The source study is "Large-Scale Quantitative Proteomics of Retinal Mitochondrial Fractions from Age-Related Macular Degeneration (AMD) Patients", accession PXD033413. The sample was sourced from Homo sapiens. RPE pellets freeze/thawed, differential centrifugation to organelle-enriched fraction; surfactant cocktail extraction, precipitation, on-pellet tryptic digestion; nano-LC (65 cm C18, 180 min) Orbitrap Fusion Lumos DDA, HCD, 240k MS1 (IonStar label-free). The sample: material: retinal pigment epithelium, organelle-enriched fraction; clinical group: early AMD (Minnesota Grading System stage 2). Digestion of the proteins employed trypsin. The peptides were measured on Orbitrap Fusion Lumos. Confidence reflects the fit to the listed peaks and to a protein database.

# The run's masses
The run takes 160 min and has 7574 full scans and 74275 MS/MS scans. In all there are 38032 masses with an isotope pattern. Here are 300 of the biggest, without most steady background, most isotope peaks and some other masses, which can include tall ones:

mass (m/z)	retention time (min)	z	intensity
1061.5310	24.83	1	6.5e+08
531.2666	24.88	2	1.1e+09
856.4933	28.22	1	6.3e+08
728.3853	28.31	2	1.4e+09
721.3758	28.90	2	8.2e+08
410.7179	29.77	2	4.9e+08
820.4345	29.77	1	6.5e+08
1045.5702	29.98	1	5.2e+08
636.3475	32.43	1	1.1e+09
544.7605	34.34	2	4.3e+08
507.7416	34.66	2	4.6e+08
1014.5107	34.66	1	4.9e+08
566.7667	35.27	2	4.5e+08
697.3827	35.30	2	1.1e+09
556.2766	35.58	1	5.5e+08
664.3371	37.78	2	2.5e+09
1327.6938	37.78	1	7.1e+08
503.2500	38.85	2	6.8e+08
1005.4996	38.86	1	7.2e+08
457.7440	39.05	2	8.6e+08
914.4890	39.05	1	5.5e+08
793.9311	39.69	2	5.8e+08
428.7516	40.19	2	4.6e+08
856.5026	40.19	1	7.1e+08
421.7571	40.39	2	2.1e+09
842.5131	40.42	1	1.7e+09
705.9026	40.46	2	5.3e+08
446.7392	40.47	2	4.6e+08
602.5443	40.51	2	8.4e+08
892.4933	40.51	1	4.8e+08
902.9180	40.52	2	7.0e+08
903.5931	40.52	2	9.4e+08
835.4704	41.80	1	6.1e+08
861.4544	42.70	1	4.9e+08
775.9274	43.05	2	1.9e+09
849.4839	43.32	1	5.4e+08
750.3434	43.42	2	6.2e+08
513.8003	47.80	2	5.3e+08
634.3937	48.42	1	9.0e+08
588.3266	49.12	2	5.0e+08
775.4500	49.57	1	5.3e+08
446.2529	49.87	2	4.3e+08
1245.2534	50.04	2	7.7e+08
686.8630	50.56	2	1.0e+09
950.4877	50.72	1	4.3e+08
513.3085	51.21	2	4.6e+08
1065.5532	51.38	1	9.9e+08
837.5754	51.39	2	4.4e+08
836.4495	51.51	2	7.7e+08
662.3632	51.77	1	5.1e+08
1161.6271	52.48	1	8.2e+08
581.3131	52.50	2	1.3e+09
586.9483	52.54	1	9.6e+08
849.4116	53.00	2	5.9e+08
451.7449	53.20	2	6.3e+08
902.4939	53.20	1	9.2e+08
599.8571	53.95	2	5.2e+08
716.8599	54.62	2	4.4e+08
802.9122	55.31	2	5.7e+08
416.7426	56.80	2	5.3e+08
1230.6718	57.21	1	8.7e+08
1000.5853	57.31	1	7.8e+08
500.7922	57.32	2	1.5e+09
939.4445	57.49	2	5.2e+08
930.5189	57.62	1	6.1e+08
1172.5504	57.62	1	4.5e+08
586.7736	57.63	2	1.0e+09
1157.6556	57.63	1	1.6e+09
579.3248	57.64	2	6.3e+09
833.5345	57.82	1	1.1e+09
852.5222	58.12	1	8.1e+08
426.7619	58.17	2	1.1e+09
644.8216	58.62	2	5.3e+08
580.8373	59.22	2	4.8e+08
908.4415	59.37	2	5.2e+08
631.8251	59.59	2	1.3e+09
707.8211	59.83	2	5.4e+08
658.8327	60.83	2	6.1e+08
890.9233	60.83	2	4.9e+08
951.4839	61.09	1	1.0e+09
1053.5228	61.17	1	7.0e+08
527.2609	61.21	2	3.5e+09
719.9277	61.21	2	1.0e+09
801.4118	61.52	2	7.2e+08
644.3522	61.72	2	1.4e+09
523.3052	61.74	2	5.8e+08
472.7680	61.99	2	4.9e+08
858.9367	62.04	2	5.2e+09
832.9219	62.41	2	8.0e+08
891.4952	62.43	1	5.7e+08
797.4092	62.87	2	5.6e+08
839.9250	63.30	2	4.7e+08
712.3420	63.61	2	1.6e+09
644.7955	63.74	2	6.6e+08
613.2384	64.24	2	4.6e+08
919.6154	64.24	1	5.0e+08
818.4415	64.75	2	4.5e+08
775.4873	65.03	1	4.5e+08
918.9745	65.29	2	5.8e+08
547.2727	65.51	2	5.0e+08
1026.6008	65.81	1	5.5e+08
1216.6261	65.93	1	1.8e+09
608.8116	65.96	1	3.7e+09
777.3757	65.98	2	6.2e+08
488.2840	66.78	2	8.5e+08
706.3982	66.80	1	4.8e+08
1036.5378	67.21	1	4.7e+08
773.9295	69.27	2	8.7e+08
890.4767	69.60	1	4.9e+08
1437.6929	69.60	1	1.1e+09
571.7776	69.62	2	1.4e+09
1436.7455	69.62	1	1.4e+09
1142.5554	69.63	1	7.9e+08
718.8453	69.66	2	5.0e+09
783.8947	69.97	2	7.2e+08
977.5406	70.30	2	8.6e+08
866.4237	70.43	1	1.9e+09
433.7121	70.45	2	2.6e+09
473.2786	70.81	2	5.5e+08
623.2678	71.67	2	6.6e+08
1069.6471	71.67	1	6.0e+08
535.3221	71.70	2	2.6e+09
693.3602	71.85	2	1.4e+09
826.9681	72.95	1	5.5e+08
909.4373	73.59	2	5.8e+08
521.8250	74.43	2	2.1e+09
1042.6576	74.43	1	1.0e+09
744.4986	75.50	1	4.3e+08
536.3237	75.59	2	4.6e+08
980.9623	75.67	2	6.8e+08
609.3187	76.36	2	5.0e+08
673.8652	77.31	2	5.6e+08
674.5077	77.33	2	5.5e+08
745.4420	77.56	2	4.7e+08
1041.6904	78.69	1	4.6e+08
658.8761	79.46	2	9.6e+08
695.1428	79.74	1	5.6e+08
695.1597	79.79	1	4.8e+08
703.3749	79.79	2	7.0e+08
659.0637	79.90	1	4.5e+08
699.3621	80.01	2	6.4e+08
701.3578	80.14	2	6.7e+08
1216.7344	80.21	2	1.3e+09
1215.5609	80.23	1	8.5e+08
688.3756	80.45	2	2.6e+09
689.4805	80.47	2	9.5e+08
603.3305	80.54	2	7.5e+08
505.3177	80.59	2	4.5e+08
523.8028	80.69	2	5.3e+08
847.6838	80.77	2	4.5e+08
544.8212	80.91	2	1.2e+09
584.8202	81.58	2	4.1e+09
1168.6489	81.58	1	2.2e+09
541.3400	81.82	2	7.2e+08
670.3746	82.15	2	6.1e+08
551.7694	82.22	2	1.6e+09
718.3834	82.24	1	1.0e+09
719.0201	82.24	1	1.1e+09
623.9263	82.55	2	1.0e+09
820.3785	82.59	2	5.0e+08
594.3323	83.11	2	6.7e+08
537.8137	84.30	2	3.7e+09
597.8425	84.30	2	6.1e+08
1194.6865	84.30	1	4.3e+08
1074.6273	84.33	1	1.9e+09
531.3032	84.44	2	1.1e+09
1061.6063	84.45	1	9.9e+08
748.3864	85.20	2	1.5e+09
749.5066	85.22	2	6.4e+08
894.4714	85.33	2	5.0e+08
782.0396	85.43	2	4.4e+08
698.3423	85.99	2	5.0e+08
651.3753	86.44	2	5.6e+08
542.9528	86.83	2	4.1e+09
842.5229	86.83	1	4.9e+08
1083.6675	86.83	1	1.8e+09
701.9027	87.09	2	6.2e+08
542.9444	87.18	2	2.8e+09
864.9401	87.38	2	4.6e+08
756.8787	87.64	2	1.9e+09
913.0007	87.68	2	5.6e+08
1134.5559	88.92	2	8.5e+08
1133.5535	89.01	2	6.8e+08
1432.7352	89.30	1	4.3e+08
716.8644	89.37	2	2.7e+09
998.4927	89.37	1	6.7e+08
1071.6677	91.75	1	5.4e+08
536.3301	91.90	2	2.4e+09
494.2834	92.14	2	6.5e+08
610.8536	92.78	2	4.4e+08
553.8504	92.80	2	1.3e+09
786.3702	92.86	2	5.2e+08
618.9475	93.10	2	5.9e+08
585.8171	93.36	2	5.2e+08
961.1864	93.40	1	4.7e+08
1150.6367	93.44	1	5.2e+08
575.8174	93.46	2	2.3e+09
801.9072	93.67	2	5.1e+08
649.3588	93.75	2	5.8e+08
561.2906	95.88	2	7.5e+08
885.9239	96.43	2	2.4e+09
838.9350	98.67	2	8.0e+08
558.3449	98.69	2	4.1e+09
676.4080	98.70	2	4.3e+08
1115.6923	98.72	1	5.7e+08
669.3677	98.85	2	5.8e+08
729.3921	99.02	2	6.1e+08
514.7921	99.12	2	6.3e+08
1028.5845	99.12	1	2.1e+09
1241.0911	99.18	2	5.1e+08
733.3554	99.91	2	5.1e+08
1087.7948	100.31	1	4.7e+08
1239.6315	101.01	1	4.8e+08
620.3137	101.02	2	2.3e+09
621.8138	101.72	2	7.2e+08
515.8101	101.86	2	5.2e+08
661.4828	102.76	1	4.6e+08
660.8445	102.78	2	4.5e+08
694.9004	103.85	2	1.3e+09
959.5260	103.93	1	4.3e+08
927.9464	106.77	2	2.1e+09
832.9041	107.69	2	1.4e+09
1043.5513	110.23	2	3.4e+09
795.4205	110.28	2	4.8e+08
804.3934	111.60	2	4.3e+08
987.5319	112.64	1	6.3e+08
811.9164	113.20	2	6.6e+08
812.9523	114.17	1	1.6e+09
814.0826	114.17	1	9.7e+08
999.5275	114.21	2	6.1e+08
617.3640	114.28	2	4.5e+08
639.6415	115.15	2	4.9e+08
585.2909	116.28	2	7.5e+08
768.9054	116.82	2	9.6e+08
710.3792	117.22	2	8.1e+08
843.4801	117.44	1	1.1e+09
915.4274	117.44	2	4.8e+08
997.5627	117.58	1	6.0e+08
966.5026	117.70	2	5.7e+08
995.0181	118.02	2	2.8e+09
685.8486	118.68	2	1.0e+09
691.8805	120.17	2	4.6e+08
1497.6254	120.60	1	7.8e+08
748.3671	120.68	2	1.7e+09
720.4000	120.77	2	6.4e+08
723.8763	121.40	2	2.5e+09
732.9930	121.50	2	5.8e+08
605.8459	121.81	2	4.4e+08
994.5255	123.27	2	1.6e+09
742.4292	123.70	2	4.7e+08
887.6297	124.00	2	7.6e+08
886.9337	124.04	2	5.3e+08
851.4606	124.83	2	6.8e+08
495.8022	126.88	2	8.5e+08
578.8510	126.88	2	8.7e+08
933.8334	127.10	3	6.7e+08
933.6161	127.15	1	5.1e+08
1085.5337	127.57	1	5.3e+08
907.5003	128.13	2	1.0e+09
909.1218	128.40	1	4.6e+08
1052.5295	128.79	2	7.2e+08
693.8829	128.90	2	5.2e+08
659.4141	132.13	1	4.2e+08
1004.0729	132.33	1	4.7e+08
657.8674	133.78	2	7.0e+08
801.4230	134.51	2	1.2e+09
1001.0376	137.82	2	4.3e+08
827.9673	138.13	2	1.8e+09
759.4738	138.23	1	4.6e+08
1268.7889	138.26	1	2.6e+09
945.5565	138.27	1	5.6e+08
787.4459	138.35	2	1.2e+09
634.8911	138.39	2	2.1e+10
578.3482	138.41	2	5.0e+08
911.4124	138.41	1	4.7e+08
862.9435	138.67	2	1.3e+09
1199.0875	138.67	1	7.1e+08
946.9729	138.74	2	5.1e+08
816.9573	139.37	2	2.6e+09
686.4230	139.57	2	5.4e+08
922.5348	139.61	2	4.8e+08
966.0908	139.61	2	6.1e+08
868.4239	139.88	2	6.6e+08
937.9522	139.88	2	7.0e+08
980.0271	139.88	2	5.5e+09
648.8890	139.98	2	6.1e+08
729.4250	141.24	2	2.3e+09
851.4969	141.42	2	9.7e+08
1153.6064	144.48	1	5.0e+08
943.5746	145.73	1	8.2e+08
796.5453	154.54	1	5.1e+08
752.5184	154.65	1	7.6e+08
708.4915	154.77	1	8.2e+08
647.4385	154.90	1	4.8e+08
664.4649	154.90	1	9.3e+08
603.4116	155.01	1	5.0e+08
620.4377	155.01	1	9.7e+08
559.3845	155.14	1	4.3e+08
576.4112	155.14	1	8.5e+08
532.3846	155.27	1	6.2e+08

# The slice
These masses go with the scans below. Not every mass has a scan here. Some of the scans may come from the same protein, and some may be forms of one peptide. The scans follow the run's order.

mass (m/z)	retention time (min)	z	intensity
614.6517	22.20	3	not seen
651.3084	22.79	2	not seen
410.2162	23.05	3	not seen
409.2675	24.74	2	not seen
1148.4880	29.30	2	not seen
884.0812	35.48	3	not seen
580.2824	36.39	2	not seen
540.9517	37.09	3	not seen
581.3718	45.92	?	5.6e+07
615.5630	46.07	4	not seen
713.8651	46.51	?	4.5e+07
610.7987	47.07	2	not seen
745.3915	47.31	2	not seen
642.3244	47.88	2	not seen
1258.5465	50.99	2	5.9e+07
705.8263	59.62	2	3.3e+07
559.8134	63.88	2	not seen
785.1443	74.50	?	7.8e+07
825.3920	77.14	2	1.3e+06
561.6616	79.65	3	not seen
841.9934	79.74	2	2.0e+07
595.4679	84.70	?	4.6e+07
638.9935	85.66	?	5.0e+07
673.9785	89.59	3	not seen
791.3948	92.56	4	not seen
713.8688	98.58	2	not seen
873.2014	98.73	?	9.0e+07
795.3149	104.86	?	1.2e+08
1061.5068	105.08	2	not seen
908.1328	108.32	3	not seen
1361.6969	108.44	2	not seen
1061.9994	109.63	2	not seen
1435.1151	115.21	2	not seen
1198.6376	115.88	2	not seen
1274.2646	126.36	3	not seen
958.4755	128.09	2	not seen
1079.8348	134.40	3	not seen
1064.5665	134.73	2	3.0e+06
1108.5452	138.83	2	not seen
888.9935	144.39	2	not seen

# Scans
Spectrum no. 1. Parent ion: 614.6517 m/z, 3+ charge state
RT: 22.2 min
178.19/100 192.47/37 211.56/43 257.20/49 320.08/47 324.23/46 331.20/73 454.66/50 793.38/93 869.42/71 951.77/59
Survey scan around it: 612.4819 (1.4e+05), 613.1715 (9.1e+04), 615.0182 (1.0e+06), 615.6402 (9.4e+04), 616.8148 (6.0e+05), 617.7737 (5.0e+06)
Sequence: KKHEEAIHAVAC[Carbamidomethyl]HPSK (0.60)
Peak assignments: 257.20 b2; 331.20 y3; 793.38 y14++; 869.42 y8

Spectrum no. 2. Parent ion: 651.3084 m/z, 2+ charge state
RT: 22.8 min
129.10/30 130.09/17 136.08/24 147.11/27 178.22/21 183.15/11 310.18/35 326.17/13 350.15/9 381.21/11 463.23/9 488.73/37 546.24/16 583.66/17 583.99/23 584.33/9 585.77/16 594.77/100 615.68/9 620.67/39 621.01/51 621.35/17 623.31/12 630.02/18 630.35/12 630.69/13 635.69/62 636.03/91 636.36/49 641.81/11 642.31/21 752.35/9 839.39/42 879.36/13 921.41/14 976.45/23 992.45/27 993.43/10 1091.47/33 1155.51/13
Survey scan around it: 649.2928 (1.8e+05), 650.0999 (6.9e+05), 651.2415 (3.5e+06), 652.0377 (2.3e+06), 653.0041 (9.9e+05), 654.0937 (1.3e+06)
Sequence: LPDHSENQAYK (0.99)
Peak assignments: 129.10 y1-H2O; 130.09 y1-NH3; 136.08 imm Y; 147.11 y1; 183.15 a2; 310.18 y2; 326.17 b3; 350.15 internal-PDH; 381.21 y3; 463.23 b4; 488.73 y8++; 546.24 y9++; 585.77 y10-H2O++; 594.77 y10++; 623.31 y5; 642.31 precursor-H2O++; 752.35 y6; 839.39 y7; 921.41 b8; 976.45 y8; 992.45 b9; 1091.47 y9; 1155.51 b10

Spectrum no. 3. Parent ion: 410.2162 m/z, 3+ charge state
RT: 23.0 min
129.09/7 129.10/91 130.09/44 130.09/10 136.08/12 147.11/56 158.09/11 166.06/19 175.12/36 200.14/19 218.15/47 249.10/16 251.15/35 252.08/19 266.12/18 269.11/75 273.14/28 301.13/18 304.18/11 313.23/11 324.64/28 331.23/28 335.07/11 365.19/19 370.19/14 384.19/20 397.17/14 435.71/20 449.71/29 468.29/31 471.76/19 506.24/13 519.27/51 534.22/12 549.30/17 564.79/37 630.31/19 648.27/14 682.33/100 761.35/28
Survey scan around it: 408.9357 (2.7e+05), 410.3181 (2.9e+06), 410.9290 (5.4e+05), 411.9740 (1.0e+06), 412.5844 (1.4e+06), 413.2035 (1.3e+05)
Sequence: MHQHNIHLAK (0.99)
Peak assignments: 129.10 y1-H2O; 130.09 y1-NH3; 147.11 y1; 200.14 y2-H2O; 218.15 y2; 269.11 b2; 324.64 b5++; 331.23 y3; 365.19 internal-HNI; 397.17 b3; 449.71 b7++; 468.29 y4; 534.22 b4; 549.30 y9++; 648.27 b5; 761.35 b6

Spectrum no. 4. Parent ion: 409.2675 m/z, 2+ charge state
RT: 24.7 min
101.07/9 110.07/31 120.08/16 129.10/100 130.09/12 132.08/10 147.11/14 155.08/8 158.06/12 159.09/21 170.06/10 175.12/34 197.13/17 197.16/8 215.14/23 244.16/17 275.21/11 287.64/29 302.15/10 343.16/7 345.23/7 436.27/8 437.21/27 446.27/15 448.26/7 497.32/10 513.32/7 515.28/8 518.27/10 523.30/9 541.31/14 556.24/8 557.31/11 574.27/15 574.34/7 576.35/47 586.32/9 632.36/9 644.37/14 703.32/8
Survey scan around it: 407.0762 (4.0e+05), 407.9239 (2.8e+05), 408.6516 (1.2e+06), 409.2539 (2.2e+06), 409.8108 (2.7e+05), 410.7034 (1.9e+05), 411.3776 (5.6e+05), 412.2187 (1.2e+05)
Sequence: KLPGFKK (0.90)
Peak assignments: 120.08 imm F; 129.10 y1-H2O; 130.09 y1-NH3; 147.11 y1; 275.21 y2; 345.23 y6++; 576.35 y5

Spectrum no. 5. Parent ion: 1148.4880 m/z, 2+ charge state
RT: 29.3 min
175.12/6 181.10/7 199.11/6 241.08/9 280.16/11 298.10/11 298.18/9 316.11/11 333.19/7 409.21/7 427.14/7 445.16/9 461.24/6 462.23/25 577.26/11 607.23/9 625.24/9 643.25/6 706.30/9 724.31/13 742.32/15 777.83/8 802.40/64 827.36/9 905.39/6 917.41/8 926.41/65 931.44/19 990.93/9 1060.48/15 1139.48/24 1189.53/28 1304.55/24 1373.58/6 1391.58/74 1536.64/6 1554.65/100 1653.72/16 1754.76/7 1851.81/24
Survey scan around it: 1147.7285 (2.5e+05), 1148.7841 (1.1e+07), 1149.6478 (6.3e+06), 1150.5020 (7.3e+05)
Sequence: EGEEPTVYSDEEEPKDESAR (0.99)
Peak assignments: 175.12 y1; 181.10 internal-PT-H2O; 199.11 internal-PT; 280.16 internal-PTV-H2O; 298.10 b3-H2O; 298.18 internal-PTV; 316.11 b3; 333.19 y3; 427.14 b4-H2O; 445.16 b4; 461.24 internal-PTVY; 462.23 y4; 577.26 y5; 625.24 b6-H2O; 643.25 b6; 724.31 b7-H2O; 742.32 b7; 777.83 y13++; 802.40 y7; 827.36 y14++; 905.39 b8; 917.41 y16-H2O++; 926.41 y16++; 931.44 y8; 990.93 y17++; 1060.48 y9; 1139.48 precursor-H2O++; 1189.53 y10; 1304.55 y11; 1373.58 y12-H2O; 1391.58 y12; 1536.64 y13-H2O; 1554.65 y13; 1653.72 y14; 1754.76 y15; 1851.81 y16

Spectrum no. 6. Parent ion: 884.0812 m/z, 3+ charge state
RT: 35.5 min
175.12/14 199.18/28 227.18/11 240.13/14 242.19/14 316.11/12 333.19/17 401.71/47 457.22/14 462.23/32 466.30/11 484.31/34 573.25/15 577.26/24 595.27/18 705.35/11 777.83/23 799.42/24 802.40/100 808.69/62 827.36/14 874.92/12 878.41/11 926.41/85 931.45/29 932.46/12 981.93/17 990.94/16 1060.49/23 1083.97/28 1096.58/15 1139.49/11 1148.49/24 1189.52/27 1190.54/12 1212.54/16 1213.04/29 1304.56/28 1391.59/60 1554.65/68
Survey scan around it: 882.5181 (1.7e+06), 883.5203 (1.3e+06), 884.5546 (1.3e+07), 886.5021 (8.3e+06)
Against scan 5, this peptide measures about 354.26 Da heavier. Shared peaks include scan 5's y10, y11, y12, y13, y13++, y14++, y16++ and y17++. Shifted by that mass: that scan's b4 to 799.42 (b7 here), b7 to 1096.58 (b10 here).
Sequence: LLKEGEEPTVYSDEEEPKDESAR (0.99)
Peak assignments: 175.12 y1; 199.18 a2; 227.18 b2; 242.19 internal-LK; 316.11 internal-EGE; 333.19 y3; 401.71 y7++; 457.22 y8-H2O++; 462.23 y4; 466.30 b4-H2O; 484.31 b4; 577.26 y5; 595.27 y10++; 705.35 y6; 777.83 y13++; 799.42 b7; 802.40 y7; 808.69 y21+++; 827.36 y14++; 878.41 precursor-NH3+++; 926.41 y16++; 931.45 y8; 981.93 y17-H2O++; 990.94 y17++; 1060.49 y9; 1083.97 y19++; 1096.58 b10; 1139.49 y20-H2O++; 1148.49 y20++; 1189.52 y10; 1212.54 y21++; 1213.04 y21++ M+1; 1304.56 y11; 1391.59 y12; 1554.65 y13

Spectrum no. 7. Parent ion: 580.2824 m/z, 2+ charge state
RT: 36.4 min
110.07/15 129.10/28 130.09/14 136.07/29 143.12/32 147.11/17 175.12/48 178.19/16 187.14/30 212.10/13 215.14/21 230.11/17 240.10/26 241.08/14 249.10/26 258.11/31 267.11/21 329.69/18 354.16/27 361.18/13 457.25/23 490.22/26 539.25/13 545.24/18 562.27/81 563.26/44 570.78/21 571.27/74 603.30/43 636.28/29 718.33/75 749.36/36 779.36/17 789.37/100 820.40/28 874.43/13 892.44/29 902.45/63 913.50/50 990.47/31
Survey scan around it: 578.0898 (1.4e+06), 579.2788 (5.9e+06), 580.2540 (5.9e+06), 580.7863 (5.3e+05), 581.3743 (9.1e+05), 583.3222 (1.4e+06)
Sequence: QEIADIEEGR (0.99)
Peak assignments: 175.12 y1; 230.11 a2; 240.10 b2-H2O; 241.08 b2-NH3; 258.11 b2; 354.16 b3-NH3; 361.18 y3; 490.22 y4; 539.25 b5-H2O; 571.27 precursor-H2O++; 603.30 y5; 718.33 y6; 789.37 y7; 902.45 y8

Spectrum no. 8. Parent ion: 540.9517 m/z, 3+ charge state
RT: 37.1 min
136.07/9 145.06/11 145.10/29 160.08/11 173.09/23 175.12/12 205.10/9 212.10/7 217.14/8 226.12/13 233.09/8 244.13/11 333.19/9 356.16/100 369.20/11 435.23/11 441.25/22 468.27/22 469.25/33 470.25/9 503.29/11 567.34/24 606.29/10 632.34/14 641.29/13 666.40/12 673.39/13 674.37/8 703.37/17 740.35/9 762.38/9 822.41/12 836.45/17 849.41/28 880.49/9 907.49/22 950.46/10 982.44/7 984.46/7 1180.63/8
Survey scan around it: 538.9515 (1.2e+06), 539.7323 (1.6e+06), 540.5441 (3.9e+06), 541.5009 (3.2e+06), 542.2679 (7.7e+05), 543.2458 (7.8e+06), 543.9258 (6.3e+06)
Sequence: SGAPQASAADVVVVHGR (0.99)
Peak assignments: 145.06 b2; 175.12 y1; 226.12 internal-GAP; 369.20 y3; 468.27 y4; 469.25 y14+++; 567.34 y5; 666.40 y6; 703.37 y14++; 880.49 y8; 1180.63 y12

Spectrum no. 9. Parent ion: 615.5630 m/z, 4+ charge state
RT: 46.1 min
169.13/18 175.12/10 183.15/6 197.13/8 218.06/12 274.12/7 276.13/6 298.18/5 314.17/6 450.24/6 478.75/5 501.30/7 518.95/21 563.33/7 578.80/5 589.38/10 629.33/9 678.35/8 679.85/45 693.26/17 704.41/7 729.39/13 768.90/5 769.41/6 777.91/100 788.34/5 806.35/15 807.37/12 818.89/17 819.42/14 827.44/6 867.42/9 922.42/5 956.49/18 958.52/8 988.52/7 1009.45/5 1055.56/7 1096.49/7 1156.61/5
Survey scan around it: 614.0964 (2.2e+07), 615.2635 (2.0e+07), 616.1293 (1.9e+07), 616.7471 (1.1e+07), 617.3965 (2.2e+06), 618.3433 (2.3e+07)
Sequence: GC[Carbamidomethyl]FQAEIVPVTTTVHDDKGTKR (0.99)
Peak assignments: 175.12 y1; 197.13 y5+++; 218.06 b2; 276.13 internal-FQ; 298.18 internal-PVT; 314.17 internal-AEI; 478.75 y8++; 518.95 y14+++; 578.80 y10++; 589.38 y5; 629.33 y11++; 679.85 y12++; 693.26 b6; 704.41 y6; 729.39 y13++; 768.90 y14-H2O++; 769.41 y14-NH3++; 777.91 y14++; 788.34 b7-H2O; 806.35 b7; 827.44 y15++; 956.49 y8; 1055.56 y9; 1156.61 y10
Likely co-fragmented peptide: LPPKSEVSSDEDIQFR [z=3] - 450.24 y3; 563.33 y4; 678.35 y5; 922.42 y7; 1009.45 y8; 1096.49 y9

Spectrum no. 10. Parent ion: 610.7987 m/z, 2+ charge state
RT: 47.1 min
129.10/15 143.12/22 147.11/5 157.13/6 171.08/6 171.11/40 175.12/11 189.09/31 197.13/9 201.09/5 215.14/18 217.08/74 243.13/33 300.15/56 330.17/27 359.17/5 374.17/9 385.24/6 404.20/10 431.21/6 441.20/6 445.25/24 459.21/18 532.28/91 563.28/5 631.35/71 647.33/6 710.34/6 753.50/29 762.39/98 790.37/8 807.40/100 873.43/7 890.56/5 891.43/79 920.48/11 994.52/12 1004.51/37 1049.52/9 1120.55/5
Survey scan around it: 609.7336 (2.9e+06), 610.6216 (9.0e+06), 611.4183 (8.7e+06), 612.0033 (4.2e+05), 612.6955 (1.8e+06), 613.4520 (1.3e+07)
Sequence: SELEMVSGNVR (0.99)
Peak assignments: 175.12 y1; 189.09 a2; 215.14 internal-EL-CO; 217.08 b2; 243.13 internal-EL; 330.17 b3; 374.17 internal-LEM; 431.21 a4; 441.20 b4-H2O; 445.25 y4; 459.21 b4; 532.28 y5; 631.35 y6; 762.39 y7; 873.43 y8-H2O; 891.43 y8; 1004.51 y9
Likely co-fragmented peptide: VAEIPFNSTNK [z=2] - 147.11 y1; 171.11 b2; 300.15 b3; 563.28 y5; 807.40 y7; 920.48 y8; 1049.52 y9

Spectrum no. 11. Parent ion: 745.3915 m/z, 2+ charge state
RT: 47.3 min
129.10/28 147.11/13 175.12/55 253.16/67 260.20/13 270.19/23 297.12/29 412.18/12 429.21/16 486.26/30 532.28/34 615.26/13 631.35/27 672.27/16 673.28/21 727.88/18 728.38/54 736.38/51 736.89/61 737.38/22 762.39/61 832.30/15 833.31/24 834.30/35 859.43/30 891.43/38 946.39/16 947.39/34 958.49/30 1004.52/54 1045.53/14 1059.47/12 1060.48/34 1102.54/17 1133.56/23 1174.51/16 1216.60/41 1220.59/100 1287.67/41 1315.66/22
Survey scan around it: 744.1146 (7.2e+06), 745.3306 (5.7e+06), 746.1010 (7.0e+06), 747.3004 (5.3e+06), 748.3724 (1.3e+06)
Relative to scan 10, this peptide measures about 269.19 Da heavier. Recurring here: scan 10's y1, y5, y6, y7, y8 and y9. Shifted by that mass: that scan's b2 to 486.26 (b4 here), b4 to 728.38 (b6 here).
Sequence: LRSELEMVSGNVR (0.99)
Peak assignments: 175.12 y1; 253.16 b2-NH3; 270.19 b2; 486.26 b4; 532.28 y5; 631.35 y6; 728.38 b6; 736.38 precursor-H2O++; 736.89 precursor-NH3++; 762.39 y7; 859.43 b7; 891.43 y8; 958.49 b8; 1004.52 y9; 1045.53 b9; 1102.54 b10; 1133.56 y10; 1216.60 b11; 1220.59 y11; 1287.67 a12; 1315.66 b12

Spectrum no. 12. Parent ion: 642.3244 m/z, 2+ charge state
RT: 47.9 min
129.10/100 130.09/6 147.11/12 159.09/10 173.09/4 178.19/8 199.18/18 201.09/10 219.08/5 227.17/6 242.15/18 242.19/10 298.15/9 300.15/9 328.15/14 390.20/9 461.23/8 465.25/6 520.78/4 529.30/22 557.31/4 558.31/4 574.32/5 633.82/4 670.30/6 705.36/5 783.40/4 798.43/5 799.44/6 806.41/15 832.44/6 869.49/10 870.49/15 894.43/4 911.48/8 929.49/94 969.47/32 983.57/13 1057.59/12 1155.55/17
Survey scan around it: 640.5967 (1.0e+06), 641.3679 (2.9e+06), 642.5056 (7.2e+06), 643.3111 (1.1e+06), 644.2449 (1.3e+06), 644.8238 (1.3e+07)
Sequence: KWYTMLANEK (0.99)
Peak assignments: 129.10 y1-H2O; 130.09 y1-NH3; 147.11 y1; 159.09 imm W; 298.15 b2-NH3; 390.20 y3; 461.23 y4; 574.32 y5; 705.36 y6; 806.41 y7; 969.47 y8; 1155.55 y9
Likely co-fragmented peptide: ILKPTDENLLK [z=2] - 227.17 b2; 832.44 y7; 911.48 b8; 929.49 y8; 1057.59 y9

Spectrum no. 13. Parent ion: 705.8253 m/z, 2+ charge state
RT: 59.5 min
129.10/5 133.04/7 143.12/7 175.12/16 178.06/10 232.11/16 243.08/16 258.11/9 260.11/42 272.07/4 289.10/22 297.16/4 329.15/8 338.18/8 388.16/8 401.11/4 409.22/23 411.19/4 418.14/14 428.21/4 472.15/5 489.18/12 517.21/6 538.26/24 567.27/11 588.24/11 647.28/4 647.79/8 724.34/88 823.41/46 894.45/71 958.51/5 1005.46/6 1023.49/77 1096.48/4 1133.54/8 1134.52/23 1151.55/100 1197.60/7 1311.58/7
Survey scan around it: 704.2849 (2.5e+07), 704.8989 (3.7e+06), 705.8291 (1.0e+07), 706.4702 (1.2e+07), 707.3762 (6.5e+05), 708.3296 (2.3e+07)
Sequence: VC[Carbamidomethyl]QEAVWEAYR (0.99)
Peak assignments: 133.04 imm C(cam); 175.12 y1; 232.11 a2; 258.11 internal-QE; 260.11 b2; 289.10 internal-C[Carbamidomethyl]Q; 329.15 internal-QEA; 338.18 y2; 388.16 b3; 409.22 y3; 418.14 internal-C[Carbamidomethyl]QE; 428.21 internal-QEAV; 489.18 internal-C[Carbamidomethyl]QEA; 517.21 b4; 538.26 y4; 567.27 y9-H2O++; 588.24 b5; 647.28 y10-H2O++; 724.34 y5; 823.41 y6; 894.45 y7; 1023.49 y8; 1133.54 y9-H2O; 1134.52 y9-NH3; 1151.55 y9; 1311.58 y10

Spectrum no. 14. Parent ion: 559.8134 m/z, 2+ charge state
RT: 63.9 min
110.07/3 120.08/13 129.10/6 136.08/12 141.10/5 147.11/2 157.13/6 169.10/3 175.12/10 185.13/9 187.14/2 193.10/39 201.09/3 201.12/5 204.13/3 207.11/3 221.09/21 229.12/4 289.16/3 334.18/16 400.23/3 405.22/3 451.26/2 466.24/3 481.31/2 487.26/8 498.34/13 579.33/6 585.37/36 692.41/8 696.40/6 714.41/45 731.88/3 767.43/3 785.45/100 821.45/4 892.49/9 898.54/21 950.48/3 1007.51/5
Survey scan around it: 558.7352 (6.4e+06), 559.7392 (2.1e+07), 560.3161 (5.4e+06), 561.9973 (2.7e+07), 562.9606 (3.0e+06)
Sequence: GYIAESPILR (0.99)
Peak assignments: 136.08 imm Y; 157.13 internal-IA-CO; 175.12 y1; 185.13 internal-IA; 193.10 a2; 201.09 internal-AE; 221.09 b2; 334.18 b3; 405.22 b4; 481.31 y4-NH3; 498.34 y4; 585.37 y5; 696.40 y6-H2O; 714.41 y6; 785.45 y7; 898.54 y8

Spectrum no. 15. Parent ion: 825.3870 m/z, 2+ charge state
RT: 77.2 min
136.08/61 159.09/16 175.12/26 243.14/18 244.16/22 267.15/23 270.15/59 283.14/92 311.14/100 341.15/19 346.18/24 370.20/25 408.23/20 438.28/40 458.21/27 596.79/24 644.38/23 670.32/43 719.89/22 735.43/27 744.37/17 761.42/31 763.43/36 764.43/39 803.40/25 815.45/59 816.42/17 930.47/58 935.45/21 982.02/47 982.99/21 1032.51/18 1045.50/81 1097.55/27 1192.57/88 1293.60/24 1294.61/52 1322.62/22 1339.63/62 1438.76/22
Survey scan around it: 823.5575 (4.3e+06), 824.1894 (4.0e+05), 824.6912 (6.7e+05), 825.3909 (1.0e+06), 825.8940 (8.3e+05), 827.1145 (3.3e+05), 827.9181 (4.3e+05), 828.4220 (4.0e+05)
Sequence: YFFFDDGNGLKGNR (0.99)
Peak assignments: 136.08 imm Y; 175.12 y1; 283.14 a2; 311.14 b2; 346.18 y3; 408.23 y8++; 458.21 b3; 596.79 y11++; 644.38 y6; 670.32 y12++; 815.45 y8; 930.47 y9; 1045.50 y10; 1192.57 y11; 1322.62 y12-NH3; 1339.63 y12

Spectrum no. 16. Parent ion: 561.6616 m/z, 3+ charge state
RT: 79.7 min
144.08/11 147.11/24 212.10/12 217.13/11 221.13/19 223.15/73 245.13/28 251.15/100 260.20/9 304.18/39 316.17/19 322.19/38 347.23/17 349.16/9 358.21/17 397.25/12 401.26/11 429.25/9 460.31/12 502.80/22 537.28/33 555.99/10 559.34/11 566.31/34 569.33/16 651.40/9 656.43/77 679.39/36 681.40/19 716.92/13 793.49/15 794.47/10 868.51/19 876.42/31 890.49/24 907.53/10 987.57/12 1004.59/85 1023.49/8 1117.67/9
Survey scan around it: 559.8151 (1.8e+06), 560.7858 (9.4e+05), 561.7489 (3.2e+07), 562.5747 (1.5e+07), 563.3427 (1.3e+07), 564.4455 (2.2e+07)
Sequence: HLAPFLPNHPVISLK (0.99)
Peak assignments: 147.11 y1; 212.10 internal-PN; 217.13 internal-PF-CO; 223.15 a2; 245.13 internal-PF; 251.15 b2; 260.20 y2; 304.18 b3-H2O; 316.17 internal-APF; 322.19 b3; 347.23 y3; 349.16 internal-PNH; 358.21 internal-PFL; 397.25 y7++; 429.25 internal-LAPF; 460.31 y4; 502.80 y9++; 555.99 precursor-NH3+++; 559.34 y10++; 566.31 b5; 651.40 a6; 656.43 y6; 679.39 b6; 681.40 y12++; 716.92 y13++; 793.49 y7; 890.49 b8; 907.53 y8; 987.57 y9-NH3; 1004.59 y9; 1117.67 y10

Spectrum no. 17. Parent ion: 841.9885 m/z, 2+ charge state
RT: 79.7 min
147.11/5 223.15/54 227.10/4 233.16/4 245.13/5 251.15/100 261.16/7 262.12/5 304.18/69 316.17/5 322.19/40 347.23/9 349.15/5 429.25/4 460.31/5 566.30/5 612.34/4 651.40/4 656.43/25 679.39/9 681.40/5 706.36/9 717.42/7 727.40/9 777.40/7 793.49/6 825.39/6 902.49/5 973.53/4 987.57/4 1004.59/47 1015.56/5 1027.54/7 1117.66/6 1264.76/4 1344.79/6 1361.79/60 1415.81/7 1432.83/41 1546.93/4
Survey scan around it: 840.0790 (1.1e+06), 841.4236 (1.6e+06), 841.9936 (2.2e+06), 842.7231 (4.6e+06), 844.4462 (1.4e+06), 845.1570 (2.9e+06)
Same neutral mass as scan 16, in a different charge state and at about the same time. Shared peaks include that scan's y1, y3, y4, y6, y7, y9, y10 and y12++.
Sequence: HLAPFLPNHPVISLK (0.99)
Peak assignments: 147.11 y1; 223.15 a2; 233.16 internal-FL-CO; 245.13 internal-PF; 251.15 b2; 261.16 internal-FL; 304.18 b3-H2O; 316.17 internal-APF; 322.19 b3; 347.23 y3; 429.25 internal-LAPF; 460.31 y4; 566.30 b5; 612.34 b11++; 651.40 a6; 656.43 y6; 679.39 b6; 681.40 y12++; 706.36 internal-PFLPNH; 793.49 y7; 987.57 y9-NH3; 1004.59 y9; 1027.54 b9; 1117.66 y10; 1361.79 y12; 1415.81 y13-NH3; 1432.83 y13

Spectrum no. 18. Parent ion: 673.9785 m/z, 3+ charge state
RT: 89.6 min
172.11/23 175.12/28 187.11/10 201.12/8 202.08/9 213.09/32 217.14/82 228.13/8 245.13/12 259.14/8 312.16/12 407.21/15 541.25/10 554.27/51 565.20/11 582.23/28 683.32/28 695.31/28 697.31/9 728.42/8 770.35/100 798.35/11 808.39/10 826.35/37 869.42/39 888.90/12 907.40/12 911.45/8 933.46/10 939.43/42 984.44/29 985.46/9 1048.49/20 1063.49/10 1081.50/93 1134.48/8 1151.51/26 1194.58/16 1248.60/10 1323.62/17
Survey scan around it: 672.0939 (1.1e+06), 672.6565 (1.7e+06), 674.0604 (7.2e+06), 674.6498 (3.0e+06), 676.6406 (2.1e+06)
Sequence: MLNSNHELPDVSEFMTR (0.99)
Peak assignments: 175.12 y1; 187.11 internal-VS; 202.08 internal-NS; 213.09 internal-PD; 217.14 a2; 228.13 internal-LN; 245.13 b2; 259.14 y2-NH3; 312.16 internal-PDV; 407.21 y3; 541.25 y9++; 554.27 y4; 683.32 y5; 697.31 b6; 770.35 y6; 798.35 b14-H2O++; 826.35 b7; 869.42 y7; 939.43 b8; 984.44 y8; 1063.49 y9-H2O; 1081.50 y9; 1134.48 b10-NH3; 1151.51 b10; 1194.58 y10; 1323.62 y11

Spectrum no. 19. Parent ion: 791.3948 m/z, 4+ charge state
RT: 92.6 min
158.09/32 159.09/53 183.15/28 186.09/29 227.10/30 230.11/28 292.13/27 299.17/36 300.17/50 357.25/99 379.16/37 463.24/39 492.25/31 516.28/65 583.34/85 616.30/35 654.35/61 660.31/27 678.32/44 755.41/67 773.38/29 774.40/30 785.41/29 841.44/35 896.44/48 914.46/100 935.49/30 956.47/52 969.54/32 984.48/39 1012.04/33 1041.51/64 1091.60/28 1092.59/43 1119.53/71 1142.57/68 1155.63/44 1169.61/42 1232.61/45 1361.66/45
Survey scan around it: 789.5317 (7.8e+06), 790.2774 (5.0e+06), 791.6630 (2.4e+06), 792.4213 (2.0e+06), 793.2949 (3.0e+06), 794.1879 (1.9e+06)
Sequence: none found

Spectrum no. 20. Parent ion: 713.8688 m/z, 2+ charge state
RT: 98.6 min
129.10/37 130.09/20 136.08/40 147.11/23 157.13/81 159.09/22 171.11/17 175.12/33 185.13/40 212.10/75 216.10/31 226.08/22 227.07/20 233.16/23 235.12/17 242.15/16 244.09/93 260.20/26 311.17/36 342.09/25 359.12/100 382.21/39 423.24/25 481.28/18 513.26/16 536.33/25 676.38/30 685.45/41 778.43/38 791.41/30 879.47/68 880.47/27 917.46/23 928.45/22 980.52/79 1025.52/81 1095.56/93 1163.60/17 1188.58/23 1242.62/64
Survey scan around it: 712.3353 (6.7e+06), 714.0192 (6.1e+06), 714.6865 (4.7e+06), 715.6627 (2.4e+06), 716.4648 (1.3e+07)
Sequence: ALFDTTNQLFTR (0.99)
Peak assignments: 157.13 a2; 175.12 y1; 185.13 b2; 423.24 y3; 536.33 y4; 778.43 y6; 879.47 y7; 980.52 y8; 1095.56 y9; 1242.62 y10

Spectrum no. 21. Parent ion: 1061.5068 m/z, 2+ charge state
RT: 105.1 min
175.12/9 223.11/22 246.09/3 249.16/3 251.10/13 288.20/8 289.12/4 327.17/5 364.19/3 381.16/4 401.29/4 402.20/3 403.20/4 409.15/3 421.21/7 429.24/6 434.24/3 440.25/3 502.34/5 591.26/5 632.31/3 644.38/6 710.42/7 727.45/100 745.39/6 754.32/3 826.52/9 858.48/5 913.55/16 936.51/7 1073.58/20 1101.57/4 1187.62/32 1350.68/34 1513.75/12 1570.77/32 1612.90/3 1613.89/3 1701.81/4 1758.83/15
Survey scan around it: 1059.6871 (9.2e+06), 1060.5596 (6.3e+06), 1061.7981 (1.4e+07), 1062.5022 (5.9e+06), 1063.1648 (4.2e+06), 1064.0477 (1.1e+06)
Sequence: SYIGMGYYNC[Carbamidomethyl]SVPQTILR (0.99)
Peak assignments: 175.12 y1; 223.11 a2; 246.09 internal-GMG; 251.10 b2; 288.20 y2; 327.17 internal-PQT; 364.19 b3; 401.29 y3; 403.20 b4-H2O; 409.15 internal-GMGY; 421.21 b4; 440.25 internal-PQTI; 502.34 y4; 591.26 b6-H2O; 710.42 y6-NH3; 727.45 y6; 754.32 b7-H2O; 826.52 y7; 913.55 y8; 1073.58 y9; 1187.62 y10; 1350.68 y11; 1513.75 y12; 1570.77 y13; 1701.81 y14; 1758.83 y15

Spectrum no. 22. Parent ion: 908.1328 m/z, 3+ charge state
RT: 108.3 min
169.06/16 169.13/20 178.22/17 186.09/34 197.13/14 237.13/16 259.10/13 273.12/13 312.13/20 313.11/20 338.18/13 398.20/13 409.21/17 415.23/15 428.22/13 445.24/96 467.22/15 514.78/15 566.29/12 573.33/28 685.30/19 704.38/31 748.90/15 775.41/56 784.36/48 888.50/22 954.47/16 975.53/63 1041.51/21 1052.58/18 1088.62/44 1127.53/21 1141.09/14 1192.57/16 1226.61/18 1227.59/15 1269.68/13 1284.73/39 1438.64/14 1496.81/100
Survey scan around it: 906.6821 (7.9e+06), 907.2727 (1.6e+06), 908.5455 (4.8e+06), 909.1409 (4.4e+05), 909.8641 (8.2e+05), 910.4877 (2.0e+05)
Sequence: ANSGLSMESIHVPDPVISIAMKPSNK (0.90)
Peak assignments: 169.06 b2-NH3; 169.13 internal-VP-CO; 186.09 b2; 197.13 internal-VP; 237.13 internal-HV; 259.10 internal-NSG; 273.12 b3; 312.13 b4-H2O; 313.11 b4-NH3; 338.18 internal-SIH; 409.21 internal-VPDP; 428.22 y4-NH3; 445.24 y4; 467.22 internal-ESIH; 573.33 y5; 704.38 y6; 748.90 y14++; 775.41 y7; 888.50 y8; 975.53 y9; 1088.62 y10; 1127.53 b11; 1226.61 b12; 1284.73 y12; 1438.64 b14; 1496.81 y14

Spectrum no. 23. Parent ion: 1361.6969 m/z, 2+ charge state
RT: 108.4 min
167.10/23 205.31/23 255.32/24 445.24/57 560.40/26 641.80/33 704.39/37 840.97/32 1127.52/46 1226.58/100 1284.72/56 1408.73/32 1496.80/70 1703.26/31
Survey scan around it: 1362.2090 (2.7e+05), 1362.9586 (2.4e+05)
Same neutral mass as scan 22, in a different charge state and at about the same time. The peaks in common include scan 22's b11, b12, y4, y12 and y14.
Sequence: ANSGLSMESIHVPDPVISIAMKPSNK (0.60)
Peak assignments: 445.24 y4; 1127.52 b11; 1226.58 b12; 1284.72 y12; 1496.80 y14

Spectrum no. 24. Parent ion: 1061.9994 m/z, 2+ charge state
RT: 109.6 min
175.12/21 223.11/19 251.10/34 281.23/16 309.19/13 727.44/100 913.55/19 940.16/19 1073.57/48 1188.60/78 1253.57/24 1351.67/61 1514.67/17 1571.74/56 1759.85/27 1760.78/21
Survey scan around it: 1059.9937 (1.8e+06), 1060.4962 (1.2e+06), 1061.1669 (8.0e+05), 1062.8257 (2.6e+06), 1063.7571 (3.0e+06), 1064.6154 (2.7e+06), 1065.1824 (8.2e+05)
Relative to scan 21, the neutral mass is about 0.99 Da heavier. The peaks in common include that scan's b2, y1, y6, y8 and y9. Shifted by that mass: scan 21's y10 to 1188.60, y11 to 1351.67, y13 to 1571.74.
Sequence: SYIGMGYYN[Deamidated]C[Carbamidomethyl]SVPQTILR (0.99)
Peak assignments: 175.12 y1; 223.11 a2; 251.10 b2; 727.44 y6; 913.55 y8; 1073.57 y9; 1188.60 y10; 1351.67 y11; 1571.74 y13

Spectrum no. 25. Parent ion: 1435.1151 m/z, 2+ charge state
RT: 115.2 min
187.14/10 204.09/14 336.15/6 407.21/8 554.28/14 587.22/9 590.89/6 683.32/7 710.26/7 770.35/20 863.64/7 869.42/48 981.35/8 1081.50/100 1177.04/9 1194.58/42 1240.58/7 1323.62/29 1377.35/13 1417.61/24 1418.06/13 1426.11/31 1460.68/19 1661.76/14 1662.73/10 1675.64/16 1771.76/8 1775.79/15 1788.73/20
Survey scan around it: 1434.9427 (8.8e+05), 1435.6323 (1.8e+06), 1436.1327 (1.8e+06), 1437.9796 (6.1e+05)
Against scan 18, this peptide measures about 849.30 Da heavier. Recurring here: that scan's y3, y4, y5, y6, y7, y9, y10 and y11. Moved by the same mass: scan 18's b7 to 1675.64 (b14 here), b8 to 1788.73 (b15 here).
Sequence: EMEQSMNMLNSNHELPDVSEFMTR (0.99)
Peak assignments: 407.21 y3; 554.28 y4; 587.22 b5-H2O; 683.32 y5; 770.35 y6; 869.42 y7; 981.35 b8; 1081.50 y9; 1194.58 y10; 1323.62 y11; 1426.11 precursor-H2O++; 1460.68 y12; 1661.76 y14; 1675.64 b14; 1775.79 y15; 1788.73 b15

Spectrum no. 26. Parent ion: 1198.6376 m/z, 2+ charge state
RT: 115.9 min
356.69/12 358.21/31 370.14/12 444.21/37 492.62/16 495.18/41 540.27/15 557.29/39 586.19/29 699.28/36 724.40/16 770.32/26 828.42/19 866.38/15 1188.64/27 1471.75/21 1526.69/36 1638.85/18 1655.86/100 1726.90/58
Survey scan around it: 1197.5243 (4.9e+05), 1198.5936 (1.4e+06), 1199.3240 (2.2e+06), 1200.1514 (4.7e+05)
Sequence: NTLDLIAPSPADAQHWVLGLHK (0.90)
Peak assignments: 444.21 b4; 540.27 b5-NH3; 557.29 b5; 724.40 b7-NH3; 828.42 y15++; 1188.64 y10; 1471.75 y13; 1638.85 y15-NH3; 1655.86 y15; 1726.90 y16

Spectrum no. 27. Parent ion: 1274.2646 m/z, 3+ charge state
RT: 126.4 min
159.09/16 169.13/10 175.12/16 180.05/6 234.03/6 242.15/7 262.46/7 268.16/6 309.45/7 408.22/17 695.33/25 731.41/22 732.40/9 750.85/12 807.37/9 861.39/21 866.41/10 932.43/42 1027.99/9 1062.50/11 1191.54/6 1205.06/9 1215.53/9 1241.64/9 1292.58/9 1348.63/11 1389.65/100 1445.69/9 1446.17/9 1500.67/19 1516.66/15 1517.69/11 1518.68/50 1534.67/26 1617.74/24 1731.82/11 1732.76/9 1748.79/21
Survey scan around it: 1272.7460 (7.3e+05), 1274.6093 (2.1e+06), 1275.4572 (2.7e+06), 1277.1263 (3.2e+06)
Sequence: LQDYGFHAPTMSWPVAGTLMVEPTESEDKAELDR (0.90)
Peak assignments: 159.09 imm W; 175.12 y1; 242.15 b2; 268.16 internal-PVA; 695.33 y12++; 731.41 y6; 750.85 y13-H2O++; 807.37 b14-H2O++; 861.39 b7; 932.43 b8; 1027.99 b19-H2O++; 1062.50 y9; 1191.54 y10; 1292.58 y11; 1389.65 y12; 1500.67 y13-H2O; 1516.66 b13-H2O; 1518.68 y13; 1534.67 b13; 1617.74 y14; 1748.79 y15

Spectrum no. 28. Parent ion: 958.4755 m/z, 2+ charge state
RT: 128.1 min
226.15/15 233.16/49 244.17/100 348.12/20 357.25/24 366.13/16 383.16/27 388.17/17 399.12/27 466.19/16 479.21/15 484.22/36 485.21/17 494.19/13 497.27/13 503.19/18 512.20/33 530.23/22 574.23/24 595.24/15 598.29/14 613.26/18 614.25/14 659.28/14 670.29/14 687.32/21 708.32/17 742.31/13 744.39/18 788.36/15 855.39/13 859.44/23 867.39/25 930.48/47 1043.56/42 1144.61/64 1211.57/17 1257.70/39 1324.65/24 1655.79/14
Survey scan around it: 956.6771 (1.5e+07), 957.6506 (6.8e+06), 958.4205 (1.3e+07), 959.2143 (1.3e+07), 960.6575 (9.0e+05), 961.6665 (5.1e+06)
Sequence: FLDGN[Ammonia-loss]ELTLADC[Carbamidomethyl]NLLPK (0.70)
Peak assignments: 226.15 y2-H2O; 233.16 a2; 244.17 y2; 357.25 y3; 383.16 internal-LDGN[Ammonia-loss]; 388.17 internal-C[Carbamidomethyl]NL; 399.12 internal-DGN[Ammonia-loss]E; 503.19 internal-DC[Carbamidomethyl]NL; 530.23 b5; 659.28 b6; 855.39 b8-H2O; 859.44 y7; 930.48 y8; 1043.56 y9; 1144.61 y10; 1257.70 y11; 1655.79 y15

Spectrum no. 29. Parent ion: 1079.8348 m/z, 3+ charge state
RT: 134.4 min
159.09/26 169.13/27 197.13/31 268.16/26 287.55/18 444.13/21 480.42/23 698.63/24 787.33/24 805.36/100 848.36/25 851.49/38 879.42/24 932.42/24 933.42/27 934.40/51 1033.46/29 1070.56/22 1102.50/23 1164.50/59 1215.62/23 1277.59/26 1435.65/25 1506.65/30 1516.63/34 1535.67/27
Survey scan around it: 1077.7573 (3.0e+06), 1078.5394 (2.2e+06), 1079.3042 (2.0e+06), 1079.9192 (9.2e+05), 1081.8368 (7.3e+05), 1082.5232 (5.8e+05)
Sequence: LQDYGFHAPTMSWPVAGTLMVEPTESEDK picked at isotope +1 (0.90)
Peak assignments: 159.09 imm W; 169.13 internal-PV-CO; 197.13 internal-PV; 268.16 internal-PVA; 787.33 y7-H2O; 805.36 y7; 932.42 b8; 933.42 b8 M+1; 934.40 y8; 1033.46 y9; 1102.50 b20++; 1164.50 y10; 1277.59 y11; 1435.65 y13

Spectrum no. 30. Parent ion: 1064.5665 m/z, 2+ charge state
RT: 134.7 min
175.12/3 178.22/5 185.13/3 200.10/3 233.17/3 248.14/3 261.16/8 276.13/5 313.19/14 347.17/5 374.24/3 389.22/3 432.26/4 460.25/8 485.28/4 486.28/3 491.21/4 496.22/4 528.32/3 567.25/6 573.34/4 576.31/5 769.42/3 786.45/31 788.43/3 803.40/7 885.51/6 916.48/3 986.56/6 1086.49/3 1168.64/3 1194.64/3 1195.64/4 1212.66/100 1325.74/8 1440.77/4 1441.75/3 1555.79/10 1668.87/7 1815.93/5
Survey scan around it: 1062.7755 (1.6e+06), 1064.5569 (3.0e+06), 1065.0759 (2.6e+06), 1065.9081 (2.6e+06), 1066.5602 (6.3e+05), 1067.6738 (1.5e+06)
Sequence: IAQFLS[Formyl]DIPETVPLSTVNR (0.90)
Peak assignments: 175.12 y1; 185.13 b2; 200.10 internal-AQ; 233.17 internal-FL-CO; 248.14 internal-QF-CO; 261.16 internal-FL; 276.13 internal-QF; 313.19 b3; 347.17 internal-AQF; 389.22 internal-QFL; 432.26 a4; 460.25 b4; 491.21 internal-FLS[Formyl]D; 573.34 b5; 576.31 y5; 769.42 y7-NH3; 786.45 y7; 803.40 b7; 885.51 y8; 916.48 b8; 986.56 y9; 1194.64 y11-H2O; 1195.64 y11-NH3; 1212.66 y11; 1325.74 y12; 1440.77 y13; 1555.79 y14; 1668.87 y15; 1815.93 y16

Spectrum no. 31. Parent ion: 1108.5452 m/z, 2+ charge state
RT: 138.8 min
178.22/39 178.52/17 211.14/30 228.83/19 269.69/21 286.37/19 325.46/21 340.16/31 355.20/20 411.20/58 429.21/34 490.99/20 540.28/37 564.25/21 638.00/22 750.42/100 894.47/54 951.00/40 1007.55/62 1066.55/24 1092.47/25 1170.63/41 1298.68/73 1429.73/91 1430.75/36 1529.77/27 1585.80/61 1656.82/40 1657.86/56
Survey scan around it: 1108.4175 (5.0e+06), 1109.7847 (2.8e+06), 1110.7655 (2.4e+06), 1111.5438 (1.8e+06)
Sequence: SAAAGAMAGVMGAYLGSPIYMVK (0.90)
Peak assignments: 211.14 internal-PI; 340.16 b5-H2O; 411.20 b6-H2O; 429.21 b6; 540.28 y4; 750.42 y6; 894.47 y8; 1007.55 y9; 1170.63 y10; 1298.68 y12; 1429.73 y13; 1585.80 y15; 1656.82 y16

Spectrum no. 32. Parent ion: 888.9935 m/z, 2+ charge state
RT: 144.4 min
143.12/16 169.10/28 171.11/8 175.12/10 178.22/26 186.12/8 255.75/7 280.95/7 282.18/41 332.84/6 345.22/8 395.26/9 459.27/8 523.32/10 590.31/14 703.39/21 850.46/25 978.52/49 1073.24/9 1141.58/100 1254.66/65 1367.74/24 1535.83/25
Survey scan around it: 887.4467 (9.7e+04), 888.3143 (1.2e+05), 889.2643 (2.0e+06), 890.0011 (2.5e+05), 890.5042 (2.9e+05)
Sequence: GLAPALLYQFLMNGIR (0.99)
Peak assignments: 143.12 a2; 169.10 internal-AP; 171.11 b2; 175.12 y1; 282.18 internal-LAP; 345.22 y3; 395.26 internal-PALL; 459.27 y4; 523.32 b6; 590.31 y5; 703.39 y6; 850.46 y7; 978.52 y8; 1141.58 y9; 1254.66 y10; 1367.74 y11; 1535.83 y13

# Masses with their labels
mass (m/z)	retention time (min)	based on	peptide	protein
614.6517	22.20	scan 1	KKHEEAIHAVAC[Carbamidomethyl]HPSK (uncertain)	STRN4, if the peptide is right
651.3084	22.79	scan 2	LPDHSENQAYK	IMPG1
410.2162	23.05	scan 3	MHQHNIHLAK	NMNAT3
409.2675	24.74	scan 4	KLPGFKK	IMPG1
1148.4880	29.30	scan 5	EGEEPTVYSDEEEPKDESAR	PGRMC1
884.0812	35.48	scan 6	LLKEGEEPTVYSDEEEPKDESAR	PGRMC1
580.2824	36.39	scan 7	QEIADIEEGR	GLDC
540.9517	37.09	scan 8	SGAPQASAADVVVVHGR	ACAA1
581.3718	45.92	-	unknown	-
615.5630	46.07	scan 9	GC[Carbamidomethyl]FQAEIVPVTTTVHDDKGTKR	ACAA1
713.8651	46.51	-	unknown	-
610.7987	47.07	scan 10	SELEMVSGNVR	TOM1
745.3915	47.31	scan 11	LRSELEMVSGNVR	TOM1
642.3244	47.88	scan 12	KWYTMLANEK	SPRYD4
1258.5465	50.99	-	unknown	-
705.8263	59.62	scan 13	VC[Carbamidomethyl]QEAVWEAYR	IMPG1
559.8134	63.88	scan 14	GYIAESPILR	NMNAT3
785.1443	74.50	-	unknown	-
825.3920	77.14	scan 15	YFFFDDGNGLKGNR	SPCS3
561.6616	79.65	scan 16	HLAPFLPNHPVISLK	GLDC
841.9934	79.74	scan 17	HLAPFLPNHPVISLK	GLDC
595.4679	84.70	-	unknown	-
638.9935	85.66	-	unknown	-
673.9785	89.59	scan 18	MLNSNHELPDVSEFMTR	EMC7
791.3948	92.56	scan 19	unknown	-
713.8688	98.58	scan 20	ALFDTTNQLFTR	AREL1
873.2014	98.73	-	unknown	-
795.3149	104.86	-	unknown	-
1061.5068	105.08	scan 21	SYIGMGYYNC[Carbamidomethyl]SVPQTILR	GLDC
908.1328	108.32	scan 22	ANSGLSMESIHVPDPVISIAMKPSNK	GFM1
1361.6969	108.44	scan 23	ANSGLSMESIHVPDPVISIAMKPSNK (uncertain)	GFM1, if the peptide is right
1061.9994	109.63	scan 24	SYIGMGYYN[Deamidated]C[Carbamidomethyl]SVPQTILR	GLDC
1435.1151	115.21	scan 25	EMEQSMNMLNSNHELPDVSEFMTR	EMC7
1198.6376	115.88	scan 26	NTLDLIAPSPADAQHWVLGLHK	PLCD1
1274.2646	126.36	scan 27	LQDYGFHAPTMSWPVAGTLMVEPTESEDKAELDR	GLDC
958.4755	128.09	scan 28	FLDGN[Ammonia-loss]ELTLADC[Carbamidomethyl]NLLPK (uncertain)	CLIC1, if the peptide is right
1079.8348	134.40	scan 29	LQDYGFHAPTMSWPVAGTLMVEPTESEDK picked at isotope +1	GLDC
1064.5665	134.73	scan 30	IAQFLS[Formyl]DIPETVPLSTVNR	ACAA1
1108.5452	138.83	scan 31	SAAAGAMAGVMGAYLGSPIYMVK	SLC25A35
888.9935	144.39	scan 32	GLAPALLYQFLMNGIR	SLC25A35

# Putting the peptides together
- Scans 2, 4 and 13: 3 peptides of Interphotoreceptor matrix proteoglycan 1 (IMPG1, Q17R60). These scans cover residues 101-111, 276-282 and 749-759 of its 797 residues.
- Scans 3 and 14: 2 peptides of Nicotinamide/nicotinic acid mononucleotide adenylyltransferase 3 (NMNAT3, Q96T66). These scans cover residues 174-193 of its 252 residues.
- Scans 5 and 6: 2 peptides of Membrane-associated progesterone receptor component 1 (PGRMC1, O00264). These scans cover residues 170-192 of its 195 residues.
- Scans 7, 16, 17, 21, 24, 27 and 29: 5 peptides of Glycine dehydrogenase (decarboxylating), mitochondrial (GLDC, P23378). These scans cover residues 132-149, 775-789, 885-918 and 928-937 of its 1020 residues.
- Scans 8, 9 and 30: 3 peptides of 3-ketoacyl-CoA thiolase, peroxisomal (ACAA1, P09110). These scans cover residues 28-44, 103-121 and 217-238 of its 424 residues.
- Scans 10 and 11: 2 peptides of Target of Myb1 membrane trafficking protein (TOM1, O60784). These scans cover residues 220-232 of its 492 residues.
- Scans 18 and 25: 2 peptides of Endoplasmic reticulum membrane protein complex subunit 7 (EMC7, Q9NPA0). These scans cover residues 193-216 of its 242 residues.
- Scans 31 and 32: 2 peptides of Solute carrier family 25 member 35 (SLC25A35, Q3KQZ1). These scans cover residues 65-80 and 105-127 of its 300 residues.